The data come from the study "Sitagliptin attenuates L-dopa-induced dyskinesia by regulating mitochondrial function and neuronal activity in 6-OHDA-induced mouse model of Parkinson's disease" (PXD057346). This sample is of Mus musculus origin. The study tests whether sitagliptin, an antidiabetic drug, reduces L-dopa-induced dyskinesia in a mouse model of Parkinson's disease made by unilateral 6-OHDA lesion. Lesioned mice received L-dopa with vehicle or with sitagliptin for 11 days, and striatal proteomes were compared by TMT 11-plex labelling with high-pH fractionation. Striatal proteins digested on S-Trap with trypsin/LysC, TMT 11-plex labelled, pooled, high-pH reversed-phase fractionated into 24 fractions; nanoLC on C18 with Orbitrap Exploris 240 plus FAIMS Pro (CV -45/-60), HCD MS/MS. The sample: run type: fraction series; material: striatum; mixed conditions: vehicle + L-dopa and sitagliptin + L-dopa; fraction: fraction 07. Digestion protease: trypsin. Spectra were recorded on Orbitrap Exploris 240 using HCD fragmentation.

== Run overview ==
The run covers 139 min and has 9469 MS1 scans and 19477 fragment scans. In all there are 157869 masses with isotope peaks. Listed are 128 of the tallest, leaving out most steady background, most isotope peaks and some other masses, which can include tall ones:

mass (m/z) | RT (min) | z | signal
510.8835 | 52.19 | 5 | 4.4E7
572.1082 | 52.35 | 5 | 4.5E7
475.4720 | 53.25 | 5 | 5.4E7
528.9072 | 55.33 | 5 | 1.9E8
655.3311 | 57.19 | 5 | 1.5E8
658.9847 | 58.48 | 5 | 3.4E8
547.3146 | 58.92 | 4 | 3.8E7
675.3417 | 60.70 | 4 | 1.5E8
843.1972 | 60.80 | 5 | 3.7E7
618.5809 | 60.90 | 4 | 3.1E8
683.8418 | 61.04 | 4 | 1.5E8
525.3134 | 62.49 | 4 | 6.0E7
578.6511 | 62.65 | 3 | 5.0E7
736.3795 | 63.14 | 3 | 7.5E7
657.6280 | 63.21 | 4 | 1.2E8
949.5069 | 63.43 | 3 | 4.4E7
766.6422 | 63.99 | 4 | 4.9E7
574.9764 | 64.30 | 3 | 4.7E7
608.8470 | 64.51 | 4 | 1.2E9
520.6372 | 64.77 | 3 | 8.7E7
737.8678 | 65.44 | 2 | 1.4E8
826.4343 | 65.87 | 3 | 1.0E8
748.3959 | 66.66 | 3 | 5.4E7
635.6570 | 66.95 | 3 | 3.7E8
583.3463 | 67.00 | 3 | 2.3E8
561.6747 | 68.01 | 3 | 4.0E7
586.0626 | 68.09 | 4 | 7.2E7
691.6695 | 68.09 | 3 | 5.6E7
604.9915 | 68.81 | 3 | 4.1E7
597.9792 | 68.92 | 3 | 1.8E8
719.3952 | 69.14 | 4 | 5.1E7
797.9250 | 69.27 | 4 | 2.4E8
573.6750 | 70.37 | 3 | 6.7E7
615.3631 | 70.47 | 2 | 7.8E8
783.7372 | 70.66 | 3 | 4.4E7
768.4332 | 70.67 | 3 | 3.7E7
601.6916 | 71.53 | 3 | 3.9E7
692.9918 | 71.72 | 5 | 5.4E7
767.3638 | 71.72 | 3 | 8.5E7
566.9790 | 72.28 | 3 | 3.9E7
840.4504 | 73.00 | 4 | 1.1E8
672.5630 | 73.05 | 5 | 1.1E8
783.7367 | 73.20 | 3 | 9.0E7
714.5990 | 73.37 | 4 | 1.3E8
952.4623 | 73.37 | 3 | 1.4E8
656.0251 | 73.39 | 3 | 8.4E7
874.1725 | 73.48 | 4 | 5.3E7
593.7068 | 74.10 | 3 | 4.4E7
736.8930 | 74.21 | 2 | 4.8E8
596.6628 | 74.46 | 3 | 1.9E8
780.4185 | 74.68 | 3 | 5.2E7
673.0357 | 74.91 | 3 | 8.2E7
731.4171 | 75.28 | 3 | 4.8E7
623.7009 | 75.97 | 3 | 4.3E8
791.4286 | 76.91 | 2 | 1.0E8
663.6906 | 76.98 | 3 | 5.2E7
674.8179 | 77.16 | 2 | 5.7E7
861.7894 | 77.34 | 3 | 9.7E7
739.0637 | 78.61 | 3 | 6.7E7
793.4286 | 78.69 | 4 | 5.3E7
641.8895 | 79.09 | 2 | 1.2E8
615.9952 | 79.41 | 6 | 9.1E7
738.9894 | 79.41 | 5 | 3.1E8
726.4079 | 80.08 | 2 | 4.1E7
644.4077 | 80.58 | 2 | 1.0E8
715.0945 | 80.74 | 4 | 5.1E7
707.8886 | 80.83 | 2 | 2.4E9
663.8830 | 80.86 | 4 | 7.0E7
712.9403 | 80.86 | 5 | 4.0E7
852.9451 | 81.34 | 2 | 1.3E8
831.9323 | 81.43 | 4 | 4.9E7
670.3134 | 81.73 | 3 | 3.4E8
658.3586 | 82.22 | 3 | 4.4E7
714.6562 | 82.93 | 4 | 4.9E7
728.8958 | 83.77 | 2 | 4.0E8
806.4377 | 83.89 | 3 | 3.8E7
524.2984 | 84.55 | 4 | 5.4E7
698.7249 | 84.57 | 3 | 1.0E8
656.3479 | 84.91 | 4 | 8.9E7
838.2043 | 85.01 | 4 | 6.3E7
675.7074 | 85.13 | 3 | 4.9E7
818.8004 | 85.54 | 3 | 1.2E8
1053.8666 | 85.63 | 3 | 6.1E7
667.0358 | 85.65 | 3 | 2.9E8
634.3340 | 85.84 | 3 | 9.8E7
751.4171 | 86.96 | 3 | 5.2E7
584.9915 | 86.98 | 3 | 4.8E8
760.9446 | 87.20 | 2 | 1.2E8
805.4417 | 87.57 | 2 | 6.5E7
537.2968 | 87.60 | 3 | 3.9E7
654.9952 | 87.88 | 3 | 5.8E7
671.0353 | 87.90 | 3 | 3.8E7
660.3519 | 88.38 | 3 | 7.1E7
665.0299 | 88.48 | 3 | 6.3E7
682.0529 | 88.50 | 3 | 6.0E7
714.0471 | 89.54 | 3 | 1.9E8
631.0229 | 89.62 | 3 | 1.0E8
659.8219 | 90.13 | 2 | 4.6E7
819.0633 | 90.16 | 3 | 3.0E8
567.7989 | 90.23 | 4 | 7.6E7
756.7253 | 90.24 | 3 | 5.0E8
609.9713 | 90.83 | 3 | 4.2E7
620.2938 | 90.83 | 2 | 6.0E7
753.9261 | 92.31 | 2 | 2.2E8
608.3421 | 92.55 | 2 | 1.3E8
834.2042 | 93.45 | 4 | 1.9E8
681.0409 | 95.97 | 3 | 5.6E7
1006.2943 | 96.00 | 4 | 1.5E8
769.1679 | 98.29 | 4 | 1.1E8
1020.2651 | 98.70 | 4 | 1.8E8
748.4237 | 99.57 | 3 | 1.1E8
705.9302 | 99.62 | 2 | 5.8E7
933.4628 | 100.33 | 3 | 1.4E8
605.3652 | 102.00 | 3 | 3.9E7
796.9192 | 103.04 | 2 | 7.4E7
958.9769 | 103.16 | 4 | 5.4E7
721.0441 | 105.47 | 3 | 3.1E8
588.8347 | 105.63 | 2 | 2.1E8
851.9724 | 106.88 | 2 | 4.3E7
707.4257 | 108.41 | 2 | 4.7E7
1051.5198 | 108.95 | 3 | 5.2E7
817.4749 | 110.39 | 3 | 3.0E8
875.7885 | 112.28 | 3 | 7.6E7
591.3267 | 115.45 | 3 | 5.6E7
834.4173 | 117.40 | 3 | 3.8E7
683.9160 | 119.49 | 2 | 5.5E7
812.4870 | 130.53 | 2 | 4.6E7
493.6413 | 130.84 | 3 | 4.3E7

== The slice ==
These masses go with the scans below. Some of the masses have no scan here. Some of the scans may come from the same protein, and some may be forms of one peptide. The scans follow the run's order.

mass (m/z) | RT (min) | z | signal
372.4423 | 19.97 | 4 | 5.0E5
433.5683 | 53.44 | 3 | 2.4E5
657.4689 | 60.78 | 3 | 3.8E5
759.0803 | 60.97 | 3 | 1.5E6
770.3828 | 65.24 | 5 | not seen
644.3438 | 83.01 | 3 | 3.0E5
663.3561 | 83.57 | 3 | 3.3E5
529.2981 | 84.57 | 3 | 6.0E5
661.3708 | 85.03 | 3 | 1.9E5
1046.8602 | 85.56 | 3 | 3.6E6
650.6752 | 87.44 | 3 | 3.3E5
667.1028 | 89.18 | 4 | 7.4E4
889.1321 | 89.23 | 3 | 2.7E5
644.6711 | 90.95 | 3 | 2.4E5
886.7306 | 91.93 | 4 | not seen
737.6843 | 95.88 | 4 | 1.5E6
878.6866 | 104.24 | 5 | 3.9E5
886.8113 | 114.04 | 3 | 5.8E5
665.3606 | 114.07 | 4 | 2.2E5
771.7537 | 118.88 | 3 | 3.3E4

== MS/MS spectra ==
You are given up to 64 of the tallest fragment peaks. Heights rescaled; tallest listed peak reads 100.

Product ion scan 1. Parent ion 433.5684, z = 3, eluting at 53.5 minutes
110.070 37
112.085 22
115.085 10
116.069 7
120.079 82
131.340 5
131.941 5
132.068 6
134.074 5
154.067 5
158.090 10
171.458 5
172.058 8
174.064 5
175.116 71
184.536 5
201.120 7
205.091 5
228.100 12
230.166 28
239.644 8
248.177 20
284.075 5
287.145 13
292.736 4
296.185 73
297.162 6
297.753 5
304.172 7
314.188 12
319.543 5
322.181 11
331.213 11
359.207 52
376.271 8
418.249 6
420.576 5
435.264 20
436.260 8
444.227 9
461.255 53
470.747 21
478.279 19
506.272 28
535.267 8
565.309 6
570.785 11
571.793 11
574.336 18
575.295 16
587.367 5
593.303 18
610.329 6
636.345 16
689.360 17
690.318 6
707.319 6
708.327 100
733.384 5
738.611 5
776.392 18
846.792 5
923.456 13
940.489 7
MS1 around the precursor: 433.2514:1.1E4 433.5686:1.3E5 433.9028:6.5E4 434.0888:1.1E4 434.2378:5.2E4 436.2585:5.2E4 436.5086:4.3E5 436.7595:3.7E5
Peak identities: imm R-17 112.09 | imm F 120.08 | y1-17 158.09 | y1 175.12 | cleaved tag 230.17 | y3^2 239.64 | y4^2 296.19 | internal FR 304.17 | y2-17 314.19 | a1 331.21 | b1 359.21 | y3-17 461.26 | y7^2 470.75 | y3 478.28 | b2 506.27 | a3 565.31 | y4-17 574.34 | b3-18 575.30 | b3 593.30 | y5-17 689.36 | b4-18 690.32 | b4 708.33 | y6-17 776.39 | y7-17 923.46 | y7 940.49
Putative IDs:
#1 [TMT6plex]-EFSDIFRR (almost certain)

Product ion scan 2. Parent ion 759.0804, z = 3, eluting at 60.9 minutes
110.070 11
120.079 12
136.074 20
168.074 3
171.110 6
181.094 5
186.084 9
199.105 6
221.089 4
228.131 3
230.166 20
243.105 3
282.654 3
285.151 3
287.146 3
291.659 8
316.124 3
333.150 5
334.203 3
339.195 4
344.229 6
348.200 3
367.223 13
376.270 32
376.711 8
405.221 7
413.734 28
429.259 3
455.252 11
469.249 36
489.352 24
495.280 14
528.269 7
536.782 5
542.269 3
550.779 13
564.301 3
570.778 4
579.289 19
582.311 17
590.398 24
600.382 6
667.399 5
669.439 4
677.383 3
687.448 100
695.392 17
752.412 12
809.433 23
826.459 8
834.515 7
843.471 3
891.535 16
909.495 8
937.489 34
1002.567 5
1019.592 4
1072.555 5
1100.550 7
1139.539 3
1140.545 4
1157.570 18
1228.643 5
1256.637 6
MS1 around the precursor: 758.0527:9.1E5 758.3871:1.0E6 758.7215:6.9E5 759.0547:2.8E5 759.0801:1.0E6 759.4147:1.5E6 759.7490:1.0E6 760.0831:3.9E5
Peak identities: imm H 110.07 | imm F 120.08 | imm Y 136.07 | internal LG 171.11 | internal PT-18 181.09 | internal GQ 186.08 | internal PT 199.11 | internal YG 221.09 | internal VQ 228.13 | cleaved tag 230.17 | internal GGQ 243.11 | b3-18^2 282.65 | internal GVQ 285.15 | b3^2 291.66 | internal QGF 333.15 | b4-18^2 339.20 | y4^2 344.23 | b4^2 348.20 | b1 367.22 | y1 376.27 | b5^2 376.71 | b6^2 405.22 | b7^2 469.25 | y2 489.35 | b2 495.28 | b8-17^2 542.27 | b8^2 550.78 | b3-18 564.30 | b9-17^2 570.78 | b9^2 579.29 | b3 582.31 | y3 590.40 | a4 667.40 | y4-18 669.44 | b4-18 677.38 | y4 687.45 | b4 695.39 | b5 752.41 | b6 809.43 | y5 834.52 | y6 891.54 | a7 909.50 | b7 937.49 | y7-17 1002.57 | y7 1019.59 | a8 1072.56 | b8 1100.55 | b9-17 1140.55 | b9 1157.57 | a10 1228.64 | b10 1256.64
Putative IDs:
#1 [TMT6plex]-HQSLGGQYGVQGFPTIK[TMT6plex] (almost certain)

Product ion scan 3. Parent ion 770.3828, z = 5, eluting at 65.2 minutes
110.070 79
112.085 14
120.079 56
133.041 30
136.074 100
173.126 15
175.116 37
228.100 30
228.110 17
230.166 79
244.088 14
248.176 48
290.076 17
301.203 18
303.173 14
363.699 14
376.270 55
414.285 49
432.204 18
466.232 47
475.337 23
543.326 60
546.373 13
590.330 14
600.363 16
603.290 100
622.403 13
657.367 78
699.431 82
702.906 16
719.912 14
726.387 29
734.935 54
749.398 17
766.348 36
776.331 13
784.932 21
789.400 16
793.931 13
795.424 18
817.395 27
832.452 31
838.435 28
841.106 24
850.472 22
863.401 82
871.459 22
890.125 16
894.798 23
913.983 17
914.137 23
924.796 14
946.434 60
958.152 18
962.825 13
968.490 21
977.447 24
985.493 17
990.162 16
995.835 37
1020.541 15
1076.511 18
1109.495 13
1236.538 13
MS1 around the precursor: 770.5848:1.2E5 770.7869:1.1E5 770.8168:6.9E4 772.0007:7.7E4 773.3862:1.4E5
Peak identities: imm H 110.07 | imm R-17 112.09 | imm F 120.08 | imm C(cam) 133.04 | imm Y 136.07 | y1 175.12 | cleaved tag 230.17 | internal EN 244.09 | internal C[Carbamidomethyl]E 290.08 | b1 301.20 | y2 303.17 | b2 414.29 | y6^2 432.20 | y3 466.23 | b3 543.33 | y4 603.29 | b4 657.37 | y5 766.35 | a5 789.40 | b14^3 795.42 | b5 817.40 | b15^3 838.44 | y16^3 841.11 | y6 863.40 | b16^3 871.46 | y17^3 890.13 | b17^3 924.80 | b6 946.43 | y7 977.45 | b19^3 995.84 | y8 1076.51 | b7 1109.50 | y9 1236.54
Putative IDs:
#1 [TMT6plex]-AIENC[Carbamidomethyl]EYAFNLK[TMT6plex]K[TMT6plex]DEVC[Carbamidomethyl]VNPYHYQR (almost certain)

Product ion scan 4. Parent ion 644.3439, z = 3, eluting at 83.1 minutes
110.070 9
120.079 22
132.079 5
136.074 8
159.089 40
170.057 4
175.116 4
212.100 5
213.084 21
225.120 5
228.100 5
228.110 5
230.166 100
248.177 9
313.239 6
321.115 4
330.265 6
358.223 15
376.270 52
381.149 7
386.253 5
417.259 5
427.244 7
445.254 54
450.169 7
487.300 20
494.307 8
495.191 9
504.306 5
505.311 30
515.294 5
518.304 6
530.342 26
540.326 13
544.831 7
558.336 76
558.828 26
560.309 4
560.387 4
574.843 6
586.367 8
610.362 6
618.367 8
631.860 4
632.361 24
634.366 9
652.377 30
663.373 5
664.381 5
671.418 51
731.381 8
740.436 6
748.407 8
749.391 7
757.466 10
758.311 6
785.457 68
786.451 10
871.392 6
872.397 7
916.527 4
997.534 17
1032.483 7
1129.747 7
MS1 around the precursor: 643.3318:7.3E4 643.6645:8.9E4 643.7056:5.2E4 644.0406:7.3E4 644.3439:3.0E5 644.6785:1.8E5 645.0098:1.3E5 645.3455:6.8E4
Peak identities: -
Putative IDs: none found

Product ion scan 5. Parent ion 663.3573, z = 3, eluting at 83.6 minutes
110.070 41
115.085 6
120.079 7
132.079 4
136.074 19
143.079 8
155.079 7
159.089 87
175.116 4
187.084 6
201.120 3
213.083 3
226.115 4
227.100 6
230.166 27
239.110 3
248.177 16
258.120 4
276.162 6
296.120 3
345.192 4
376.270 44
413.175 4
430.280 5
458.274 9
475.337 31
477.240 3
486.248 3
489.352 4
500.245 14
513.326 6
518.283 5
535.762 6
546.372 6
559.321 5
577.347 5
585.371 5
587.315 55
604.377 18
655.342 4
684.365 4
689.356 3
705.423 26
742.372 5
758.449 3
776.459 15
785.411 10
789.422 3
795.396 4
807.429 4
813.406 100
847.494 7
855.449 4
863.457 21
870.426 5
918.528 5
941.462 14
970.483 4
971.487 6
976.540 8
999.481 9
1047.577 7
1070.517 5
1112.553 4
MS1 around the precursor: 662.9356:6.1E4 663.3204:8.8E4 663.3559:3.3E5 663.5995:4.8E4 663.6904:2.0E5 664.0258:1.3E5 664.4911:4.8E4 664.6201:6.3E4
Peak identities: internal AA-28 115.09 | internal AA 143.08 | imm W 159.09 | internal EP 227.10 | cleaved tag 230.17 | internal WA 258.12 | b1 345.19 | y1 376.27 | internal PEW 413.18 | a2 430.28 | b2 458.27 | y2 475.34 | a3 559.32 | b3 587.32 | y3 604.38 | b4 684.37 | y4 705.42 | y5-18 758.45 | y5 776.46 | a5 785.41 | b5-18 795.40 | b5 813.41 | y6 847.49 | y7 918.53 | a6 971.49 | b6 999.48 | b7 1070.52
Putative IDs:
#1 [TMT6plex]-N[Deamidated]LEPEWAAAATEVK[TMT6plex] (almost certain)

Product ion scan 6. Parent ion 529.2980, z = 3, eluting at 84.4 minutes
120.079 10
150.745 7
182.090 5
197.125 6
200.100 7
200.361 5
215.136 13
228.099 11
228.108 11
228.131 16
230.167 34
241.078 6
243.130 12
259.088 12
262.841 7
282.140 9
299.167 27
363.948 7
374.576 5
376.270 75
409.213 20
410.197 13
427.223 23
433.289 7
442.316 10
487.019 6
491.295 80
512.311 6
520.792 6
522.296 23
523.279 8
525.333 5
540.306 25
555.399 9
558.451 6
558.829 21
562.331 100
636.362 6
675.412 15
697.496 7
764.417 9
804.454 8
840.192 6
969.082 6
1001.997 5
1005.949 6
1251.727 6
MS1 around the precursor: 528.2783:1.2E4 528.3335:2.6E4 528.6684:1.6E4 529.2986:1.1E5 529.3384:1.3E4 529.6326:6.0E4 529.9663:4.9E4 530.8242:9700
Peak identities: b2-18 182.09 | b2 200.10 | internal LE-28 215.14 | internal VQ 228.13 | cleaved tag 230.17 | internal EE-18 241.08 | internal LE 243.13 | internal EE 259.09 | b3-17 282.14 | b3 299.17 | y1 376.27 | b4-18 409.21 | b4-17 410.20 | b4 427.22 | y2 491.30 | a5 512.31 | b5-18 522.30 | b5-17 523.28 | b5 540.31 | y3 562.33 | b6-17 636.36 | y4 675.41 | b7-18 764.42 | y5 804.45
Putative IDs:
#1 QAVQILEELADK[TMT6plex] (almost certain)

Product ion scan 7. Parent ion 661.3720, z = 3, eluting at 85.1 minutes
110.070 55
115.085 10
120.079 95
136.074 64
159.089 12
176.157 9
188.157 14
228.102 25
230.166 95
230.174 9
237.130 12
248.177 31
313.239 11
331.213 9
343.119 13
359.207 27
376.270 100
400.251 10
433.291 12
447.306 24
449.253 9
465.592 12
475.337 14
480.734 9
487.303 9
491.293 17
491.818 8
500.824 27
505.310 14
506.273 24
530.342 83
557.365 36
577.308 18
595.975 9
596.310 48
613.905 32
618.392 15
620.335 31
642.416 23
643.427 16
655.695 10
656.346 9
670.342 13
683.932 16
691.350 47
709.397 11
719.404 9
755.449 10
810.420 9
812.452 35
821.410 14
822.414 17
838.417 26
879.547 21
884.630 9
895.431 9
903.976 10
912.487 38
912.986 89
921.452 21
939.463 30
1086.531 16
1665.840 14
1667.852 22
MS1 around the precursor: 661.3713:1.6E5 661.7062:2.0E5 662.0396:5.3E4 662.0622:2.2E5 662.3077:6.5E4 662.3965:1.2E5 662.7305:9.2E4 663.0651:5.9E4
Peak identities: imm F 120.08 | cleaved tag 230.17 | a1 331.21 | b1 359.21 | y1 376.27 | y2 433.29 | b2 506.27 | y3 530.34 | b3 577.31 | y4 643.43 | precursor-17^3 655.70 | b9^2 670.34 | b4 691.35 | a5 810.42 | y12^2 812.45 | b5 838.42 | y6-17 879.55 | b6-18 921.45 | b6 939.46 | b7 1086.53
Putative IDs:
#1 [TMT6plex]-EFANFTFPRLPGK[TMT6plex] (almost certain)

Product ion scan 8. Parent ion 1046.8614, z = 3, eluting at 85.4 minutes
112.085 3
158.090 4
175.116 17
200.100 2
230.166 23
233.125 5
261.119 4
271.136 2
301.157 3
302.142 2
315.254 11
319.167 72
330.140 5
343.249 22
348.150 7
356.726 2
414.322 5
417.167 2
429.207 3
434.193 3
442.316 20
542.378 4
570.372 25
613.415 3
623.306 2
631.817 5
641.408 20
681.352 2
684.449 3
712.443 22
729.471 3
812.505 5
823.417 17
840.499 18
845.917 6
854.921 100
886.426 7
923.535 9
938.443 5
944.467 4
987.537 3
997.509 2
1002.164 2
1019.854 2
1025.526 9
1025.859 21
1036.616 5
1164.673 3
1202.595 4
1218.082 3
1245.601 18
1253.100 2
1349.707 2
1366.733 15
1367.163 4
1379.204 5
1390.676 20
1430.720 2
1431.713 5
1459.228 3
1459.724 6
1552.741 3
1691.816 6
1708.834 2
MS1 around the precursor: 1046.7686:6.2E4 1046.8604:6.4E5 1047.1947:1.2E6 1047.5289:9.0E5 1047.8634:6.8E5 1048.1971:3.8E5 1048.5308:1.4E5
Peak identities: imm R-17 112.09 | y1-17 158.09 | y1 175.12 | internal QA 200.10 | cleaved tag 230.17 | internal PY-28 233.13 | internal PY 261.12 | internal QAA 271.14 | y3-18 301.16 | y3-17 302.14 | a1 315.25 | y3 319.17 | internal PYS-18 330.14 | b1 343.25 | internal PYS 348.15 | a2 414.32 | y4-17 417.17 | y4 434.19 | b2 442.32 | a3 542.38 | b3 570.37 | a4 613.42 | y11-17^2 623.31 | y11^2 631.82 | b4 641.41 | y12^2 681.35 | a5 684.45 | b5 712.44 | a6 812.51 | y7 823.42 | b6 840.50 | y15-18^2 845.92 | y15^2 854.92 | b7-64 923.54 | y8 938.44 | b7 987.54 | precursor-64^3 1025.53 | precursor-64^3 M+1 1025.86 | b8-64 1036.62 | b9-64 1164.67 | y11-17 1245.60 | b11-64 1366.73 | y13-18 1430.72 | y13-17 1431.71 | y15-17 1691.82 | y15 1708.83
Putative IDs:
#1 [TMT6plex]-LVQAAQM[Oxidation]LQSDPYSVPARDYLIDGSR (almost certain)

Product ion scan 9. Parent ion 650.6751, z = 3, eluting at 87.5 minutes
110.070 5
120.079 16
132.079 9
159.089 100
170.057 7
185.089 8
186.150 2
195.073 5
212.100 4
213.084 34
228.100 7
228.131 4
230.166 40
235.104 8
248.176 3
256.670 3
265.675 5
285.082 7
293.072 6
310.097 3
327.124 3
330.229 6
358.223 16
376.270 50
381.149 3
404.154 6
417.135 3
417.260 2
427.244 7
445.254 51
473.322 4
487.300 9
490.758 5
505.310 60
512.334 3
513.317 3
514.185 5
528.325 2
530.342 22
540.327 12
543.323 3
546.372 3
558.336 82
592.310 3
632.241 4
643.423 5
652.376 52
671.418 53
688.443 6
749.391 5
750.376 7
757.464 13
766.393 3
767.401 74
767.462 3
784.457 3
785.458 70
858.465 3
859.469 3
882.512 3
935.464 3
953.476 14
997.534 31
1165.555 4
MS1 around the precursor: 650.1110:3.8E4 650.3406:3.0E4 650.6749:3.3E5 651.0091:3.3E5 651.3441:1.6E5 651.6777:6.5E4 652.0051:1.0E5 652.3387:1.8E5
Peak identities: imm F 120.08 | imm W 159.09 | internal PD-28 185.09 | internal NP 212.10 | internal PD 213.08 | internal IN 228.13 | cleaved tag 230.17 | internal NPD 327.12 | a1 330.23 | b1 358.22 | y1 376.27 | internal DWN[Deamidated] 417.14 | a2 417.26 | b2-18 427.24 | b2 445.25 | y2-18 487.30 | y2 505.31 | internal PDWN[Deamidated] 514.19 | a3 530.34 | b3-18 540.33 | b3 558.34 | a4 643.42 | y3 652.38 | b4 671.42 | y4-18 749.39 | y4-17 750.38 | a5 757.46 | y4 767.40 | b5 785.46 | b6 882.51 | y5-18 935.46 | y5 953.48 | b7 997.53 | y7 1165.56
Putative IDs:
#1 [TMT6plex]-QSIINPDWN[Deamidated]FEK[TMT6plex] (almost certain)

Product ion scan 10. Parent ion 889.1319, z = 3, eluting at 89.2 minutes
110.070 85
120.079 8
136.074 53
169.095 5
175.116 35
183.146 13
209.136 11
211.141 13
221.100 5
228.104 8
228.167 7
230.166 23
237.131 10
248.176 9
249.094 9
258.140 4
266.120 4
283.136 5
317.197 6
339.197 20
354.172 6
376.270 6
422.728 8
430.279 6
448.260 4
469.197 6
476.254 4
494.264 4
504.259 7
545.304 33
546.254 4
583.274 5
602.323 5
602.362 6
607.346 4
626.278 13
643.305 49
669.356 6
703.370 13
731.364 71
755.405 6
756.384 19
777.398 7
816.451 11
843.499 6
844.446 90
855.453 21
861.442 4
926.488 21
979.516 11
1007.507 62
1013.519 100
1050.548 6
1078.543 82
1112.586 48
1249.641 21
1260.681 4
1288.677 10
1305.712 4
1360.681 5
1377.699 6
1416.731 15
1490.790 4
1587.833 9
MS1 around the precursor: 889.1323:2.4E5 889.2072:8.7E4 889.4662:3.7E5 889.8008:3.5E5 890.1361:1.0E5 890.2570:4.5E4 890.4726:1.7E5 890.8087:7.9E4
Peak identities: imm H 110.07 | imm Y 136.07 | internal AP 169.10 | y1 175.12 | internal PL-28 183.15 | internal HV-28 209.14 | internal PL 211.14 | cleaved tag 230.17 | internal HV 237.13 | internal VSA 258.14 | internal QH 266.12 | internal PGGA 283.14 | b1 317.20 | internal PLQ 339.20 | internal PGGAA 354.17 | b2 430.28 | internal PGGAAD 469.20 | internal PLQH 476.25 | b3 545.30 | y6 546.25 | b4 602.32 | y7-17 626.28 | y7 643.31 | a5 703.37 | b5 731.36 | y8 756.38 | b12^2 777.40 | a6 816.45 | b6 844.45 | y9 855.45 | b14-18^2 861.44 | y10 926.49 | a7 979.52 | b7 1007.51 | y11 1013.52 | a8 1050.55 | b8 1078.54 | y12 1112.59 | y13 1249.64 | a10 1260.68 | b10 1288.68 | y14-17 1360.68 | y14 1377.70 | b11 1416.73 | y15 1490.79 | y16 1587.83
Putative IDs:
#1 [TMT6plex]-SIN[Deamidated]GELYAPLQHVSAVLPGGAADR (almost certain)

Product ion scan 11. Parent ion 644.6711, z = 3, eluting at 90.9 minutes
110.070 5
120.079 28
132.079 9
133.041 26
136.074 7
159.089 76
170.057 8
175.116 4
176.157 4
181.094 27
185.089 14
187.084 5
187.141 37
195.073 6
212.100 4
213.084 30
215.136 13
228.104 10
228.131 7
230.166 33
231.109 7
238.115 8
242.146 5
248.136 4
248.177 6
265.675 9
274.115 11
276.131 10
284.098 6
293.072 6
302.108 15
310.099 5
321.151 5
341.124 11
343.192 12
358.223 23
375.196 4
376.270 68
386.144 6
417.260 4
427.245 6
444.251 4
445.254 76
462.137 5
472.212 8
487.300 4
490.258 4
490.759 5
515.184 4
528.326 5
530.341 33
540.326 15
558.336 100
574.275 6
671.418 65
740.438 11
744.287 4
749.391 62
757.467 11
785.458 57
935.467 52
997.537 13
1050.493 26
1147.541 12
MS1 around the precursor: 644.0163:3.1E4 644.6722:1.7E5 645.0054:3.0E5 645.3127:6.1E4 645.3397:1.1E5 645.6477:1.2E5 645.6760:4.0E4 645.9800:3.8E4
Relative to scan 9, this peptide measures about 18.01 Da lighter. Shared peaks include that scan's b1, b2, b3, b4, b5, b7 and y1. Shifted by that mass: scan 9's y4 to 749.39, y5 to 935.47, y7 to 1147.54.
Peak identities: imm F 120.08 | imm W 159.09 | internal PD-28 185.09 | internal NP 212.10 | internal PD 213.08 | internal IN 228.13 | cleaved tag 230.17 | internal DW-28 274.12 | internal WN[Ammonia-loss] 284.10 | internal DW 302.11 | b1 358.22 | y4^2 375.20 | y1 376.27 | a2 417.26 | b2-18 427.25 | b2 445.25 | y2-18 487.30 | a3 530.34 | b3-18 540.33 | b3 558.34 | y7^2 574.28 | b4 671.42 | y4 749.39 | a5 757.47 | b5 785.46 | y5 935.47 | b7 997.54 | y6 1050.49 | y7 1147.54
Putative IDs:
#1 [TMT6plex]-QSIINPDWN[Ammonia-loss]FEK[TMT6plex] (more likely than not)

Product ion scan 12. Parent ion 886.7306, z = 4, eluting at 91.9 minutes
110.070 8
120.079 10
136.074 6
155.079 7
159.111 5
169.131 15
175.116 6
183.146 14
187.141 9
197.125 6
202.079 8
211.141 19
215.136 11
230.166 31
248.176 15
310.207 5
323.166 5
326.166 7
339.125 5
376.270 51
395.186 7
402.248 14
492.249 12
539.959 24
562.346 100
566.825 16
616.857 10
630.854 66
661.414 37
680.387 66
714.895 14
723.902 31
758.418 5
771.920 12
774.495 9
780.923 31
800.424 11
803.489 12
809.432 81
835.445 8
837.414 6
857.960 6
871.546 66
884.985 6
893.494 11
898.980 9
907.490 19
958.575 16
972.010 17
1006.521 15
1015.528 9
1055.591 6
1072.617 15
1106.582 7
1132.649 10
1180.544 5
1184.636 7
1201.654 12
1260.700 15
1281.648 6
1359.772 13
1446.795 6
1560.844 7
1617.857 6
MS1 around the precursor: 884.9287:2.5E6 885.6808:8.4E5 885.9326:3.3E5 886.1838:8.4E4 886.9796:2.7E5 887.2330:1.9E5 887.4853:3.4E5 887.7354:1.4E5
Peak identities: internal GP 155.08 | internal PV-28 169.13 | internal PL-28 183.15 | internal TL-28 187.14 | internal PV 197.13 | internal SN 202.08 | internal PL 211.14 | internal TL 215.14 | cleaved tag 230.17 | internal PLV 310.21 | internal PVE 326.17 | y1 376.27 | b3^2 402.25 | y2 562.35 | b6^2 566.83 | b7^2 630.85 | y3 661.41 | b8^2 680.39 | b9-18^2 714.90 | b9^2 723.90 | b10-18^2 771.92 | y4 774.50 | b10^2 780.92 | b11-18^2 800.42 | b3 803.49 | b11^2 809.43 | b12^2 857.96 | y5 871.55 | b13-17^2 898.98 | b13^2 907.49 | y6 958.58 | b14^2 972.01 | b15-18^2 1006.52 | b15^2 1015.53 | y7-17 1055.59 | y7 1072.62 | b17-18^2 1106.58 | b6 1132.65 | y8-17 1184.64 | y8 1201.65 | b7 1260.70 | b8 1359.77 | b9 1446.80 | b10 1560.84 | b11 1617.86
Putative IDs:
#1 [TMT6plex]-K[TMT6plex]TDLSEQVSNGPVESVTLENSPLVWK[TMT6plex] (almost certain)

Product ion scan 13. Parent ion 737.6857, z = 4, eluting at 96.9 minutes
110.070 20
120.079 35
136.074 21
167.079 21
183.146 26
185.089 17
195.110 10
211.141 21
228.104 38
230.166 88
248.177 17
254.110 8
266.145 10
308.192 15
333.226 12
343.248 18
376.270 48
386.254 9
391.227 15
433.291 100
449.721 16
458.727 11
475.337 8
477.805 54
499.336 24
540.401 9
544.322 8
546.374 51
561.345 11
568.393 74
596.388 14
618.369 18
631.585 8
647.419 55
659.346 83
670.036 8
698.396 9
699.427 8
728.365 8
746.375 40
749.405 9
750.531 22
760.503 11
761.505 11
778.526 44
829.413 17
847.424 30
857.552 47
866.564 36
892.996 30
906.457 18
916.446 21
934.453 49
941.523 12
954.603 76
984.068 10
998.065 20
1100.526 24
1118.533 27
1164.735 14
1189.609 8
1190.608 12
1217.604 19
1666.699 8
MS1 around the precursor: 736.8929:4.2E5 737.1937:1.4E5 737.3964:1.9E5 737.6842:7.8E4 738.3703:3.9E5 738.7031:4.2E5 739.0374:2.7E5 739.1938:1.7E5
Peak identities: cleaved tag 230.17 | internal PLP 308.19 | b1 343.25 | y1 376.27 | y2 433.29 | y7^2 477.81 | b4 544.32 | y3 546.37 | internal PLK[TMT6plex] 568.39 | y4 647.42 | b6-17 728.37 | y5 760.50 | y10^2 761.51 | internal PLK[TMT6plex]PL 778.53 | b7-17 829.41 | y6 857.55 | y12^2 866.56 | b8-17 916.45 | y7 954.60 | b10-17 1100.53 | y9 1164.74
Putative IDs:
#1 [TMT6plex]-IGSGNSTSPSVPLK[TMT6plex]PLPPLTLGK[TMT6plex] (highly likely)

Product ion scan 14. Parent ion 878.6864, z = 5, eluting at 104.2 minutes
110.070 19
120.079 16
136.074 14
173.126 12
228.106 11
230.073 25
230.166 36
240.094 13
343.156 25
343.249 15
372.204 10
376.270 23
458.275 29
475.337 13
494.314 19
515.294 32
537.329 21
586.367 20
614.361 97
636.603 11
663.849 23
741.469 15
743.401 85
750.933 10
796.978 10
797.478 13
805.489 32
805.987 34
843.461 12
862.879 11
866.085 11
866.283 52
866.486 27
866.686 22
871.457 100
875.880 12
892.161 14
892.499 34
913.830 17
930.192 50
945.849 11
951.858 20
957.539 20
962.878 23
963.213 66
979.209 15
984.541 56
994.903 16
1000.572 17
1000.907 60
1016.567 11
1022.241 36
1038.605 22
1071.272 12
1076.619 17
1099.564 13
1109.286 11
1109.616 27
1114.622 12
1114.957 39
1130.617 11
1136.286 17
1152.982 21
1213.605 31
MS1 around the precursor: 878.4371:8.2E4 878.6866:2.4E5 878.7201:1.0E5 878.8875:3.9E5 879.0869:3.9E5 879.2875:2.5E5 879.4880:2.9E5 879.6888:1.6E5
Peak identities: cleaved tag 230.17 | internal LN[Deamidated]N 343.16 | b1 343.25 | y1 376.27 | b2 458.28 | y2 475.34 | y11^3 494.31 | b3 515.29 | y12^3 537.33 | y3-18 586.37 | b4 614.36 | b5 743.40 | y12-17^2 796.98 | y12-17^2 M+1 797.48 | y12^2 805.49 | y12^2 M+1 805.99 | a6 843.46 | b6 871.46 | b7 984.54 | b8 1099.56 | b9 1213.61
Putative IDs:
#1 [TMT6plex]-IDGVEQLN[Deamidated]NILVIGM[Oxidation]TNRPDLIDEALLRPGRLEVK[TMT6plex] (less likely)

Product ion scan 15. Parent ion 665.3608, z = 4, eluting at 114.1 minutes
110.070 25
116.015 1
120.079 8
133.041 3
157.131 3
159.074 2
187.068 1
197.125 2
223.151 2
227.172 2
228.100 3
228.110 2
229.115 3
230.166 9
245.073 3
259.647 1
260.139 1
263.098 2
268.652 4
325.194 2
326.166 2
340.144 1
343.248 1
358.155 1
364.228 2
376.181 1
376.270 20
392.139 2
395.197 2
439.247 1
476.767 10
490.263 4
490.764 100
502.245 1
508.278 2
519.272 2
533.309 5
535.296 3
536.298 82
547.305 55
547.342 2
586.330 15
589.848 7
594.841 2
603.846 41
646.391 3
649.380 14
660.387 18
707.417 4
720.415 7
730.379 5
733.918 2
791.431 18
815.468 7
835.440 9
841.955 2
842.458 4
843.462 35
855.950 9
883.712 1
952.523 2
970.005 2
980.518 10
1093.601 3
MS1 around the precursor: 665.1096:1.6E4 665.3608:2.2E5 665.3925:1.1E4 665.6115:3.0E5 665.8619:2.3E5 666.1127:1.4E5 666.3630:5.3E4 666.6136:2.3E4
Peak identities: imm H 110.07 | imm F 120.08 | imm C(cam) 133.04 | internal AN[Deamidated]-28 159.07 | internal AN[Deamidated] 187.07 | internal II 227.17 | internal ID 229.12 | cleaved tag 230.17 | internal DE 245.07 | y2-17^2 260.14 | internal FD 263.10 | y2^2 268.65 | y3^2 325.19 | internal DEI-18 340.14 | b1 343.25 | internal DEI 358.16 | internal LHI 364.23 | internal IFD 376.18 | y1 376.27 | internal FDE 392.14 | internal SGLH 395.20 | b8^2 490.76 | y2-17 519.27 | y2 536.30 | b9^2 547.31 | b4 586.33 | b10-18^2 594.84 | b10^2 603.85 | y3 649.38 | b11^2 660.39 | y4 720.42 | b6 730.38 | b12^2 733.92 | b13^2 791.43 | a7 815.47 | y5 835.44 | b7 843.46 | b14^2 855.95 | a8 952.52 | b16^2 970.01 | b8 980.52 | b9 1093.60
Putative IDs:
#1 [TMT6plex]-LGAN[Deamidated]SGLHIIIFDEIDAIC[Carbamidomethyl]K[TMT6plex] (highly likely)

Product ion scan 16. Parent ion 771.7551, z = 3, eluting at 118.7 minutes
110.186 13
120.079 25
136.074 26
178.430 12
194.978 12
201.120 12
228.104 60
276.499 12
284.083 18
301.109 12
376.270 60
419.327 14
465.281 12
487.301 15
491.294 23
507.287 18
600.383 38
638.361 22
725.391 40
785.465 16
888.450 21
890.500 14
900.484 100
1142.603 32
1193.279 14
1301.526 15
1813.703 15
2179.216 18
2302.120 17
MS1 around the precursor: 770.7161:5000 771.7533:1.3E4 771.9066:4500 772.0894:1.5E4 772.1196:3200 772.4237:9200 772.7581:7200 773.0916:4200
Peak identities: imm F 120.08 | imm Y 136.07 | internal LS 201.12 | internal GQD 301.11 | y1 376.27 | b3 487.30 | y2 491.29 | b4 600.38 | y3 638.36 | y4 725.39 | b6 785.47 | y5 888.45 | b7 900.48 | b9 1142.60
Putative IDs:
#1 [TMT6plex]-GLSIGQDIEVALYSFDK[TMT6plex] (almost certain)

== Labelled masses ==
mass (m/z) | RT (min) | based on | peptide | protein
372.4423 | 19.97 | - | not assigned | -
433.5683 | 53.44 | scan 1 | [TMT6plex]-EFSDIFRR | Nsf
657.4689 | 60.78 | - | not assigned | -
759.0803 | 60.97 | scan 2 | [TMT6plex]-HQSLGGQYGVQGFPTIK[TMT6plex] | Pdia6
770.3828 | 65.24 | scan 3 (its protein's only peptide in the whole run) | [TMT6plex]-AIENC[Carbamidomethyl]EYAFNLK[TMT6plex]K[TMT6plex]DEVC[Carbamidomethyl]VNPYHYQR | Smad2 (rests on one peptide)
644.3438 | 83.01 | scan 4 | not assigned | -
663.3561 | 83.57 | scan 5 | [TMT6plex]-N[Deamidated]LEPEWAAAATEVK[TMT6plex] | Pdia6
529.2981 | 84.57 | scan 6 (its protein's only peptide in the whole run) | QAVQILEELADK[TMT6plex] | Sh3gl1 (rests on one peptide)
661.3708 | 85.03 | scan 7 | [TMT6plex]-EFANFTFPRLPGK[TMT6plex] | Snx27
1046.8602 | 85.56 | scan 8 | [TMT6plex]-LVQAAQM[Oxidation]LQSDPYSVPARDYLIDGSR | Vcl
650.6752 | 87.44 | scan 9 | [TMT6plex]-QSIINPDWN[Deamidated]FEK[TMT6plex] | Nsf
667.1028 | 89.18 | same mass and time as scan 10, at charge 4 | [TMT6plex]-SIN[Deamidated]GELYAPLQHVSAVLPGGAADR | Snx27
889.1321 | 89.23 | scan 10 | [TMT6plex]-SIN[Deamidated]GELYAPLQHVSAVLPGGAADR | Snx27
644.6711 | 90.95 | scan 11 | [TMT6plex]-QSIINPDWN[Ammonia-loss]FEK[TMT6plex] (uncertain) | Nsf, if the peptide is right
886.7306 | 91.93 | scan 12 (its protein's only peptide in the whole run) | [TMT6plex]-K[TMT6plex]TDLSEQVSNGPVESVTLENSPLVWK[TMT6plex] | Strn4 (rests on one peptide)
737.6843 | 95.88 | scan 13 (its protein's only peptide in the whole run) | [TMT6plex]-IGSGNSTSPSVPLK[TMT6plex]PLPPLTLGK[TMT6plex] | Ints12 (rests on one peptide)
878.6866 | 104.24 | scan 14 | [TMT6plex]-IDGVEQLN[Deamidated]NILVIGM[Oxidation]TNRPDLIDEALLRPGRLEVK[TMT6plex] (only a guess) | Nsf, if the peptide is right
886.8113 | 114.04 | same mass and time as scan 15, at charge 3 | [TMT6plex]-LGAN[Deamidated]SGLHIIIFDEIDAIC[Carbamidomethyl]K[TMT6plex] | Nsf
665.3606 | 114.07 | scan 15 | [TMT6plex]-LGAN[Deamidated]SGLHIIIFDEIDAIC[Carbamidomethyl]K[TMT6plex] | Nsf
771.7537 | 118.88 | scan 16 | [TMT6plex]-GLSIGQDIEVALYSFDK[TMT6plex] | Nsf

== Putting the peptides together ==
- Scans 1, 9, 15 and 16: 4 peptides of Vesicle-fusing ATPase (Nsf, P46460). These scans cover residues 71-87, 206-217, 226-233 and 316-335 of its 744 residues. Scans 11 and 14 may belong here too.
- Scans 2 and 5: 2 peptides of Protein disulfide-isomerase A6 (Pdia6, Q922R8). These scans cover residues 86-102 and 195-208 of its 440 residues.
- Scans 7 and 10: 2 peptides of Sorting nexin-27 (Snx27, Q3UHD6). These scans cover residues 67-90 and 208-220 of its 539 residues.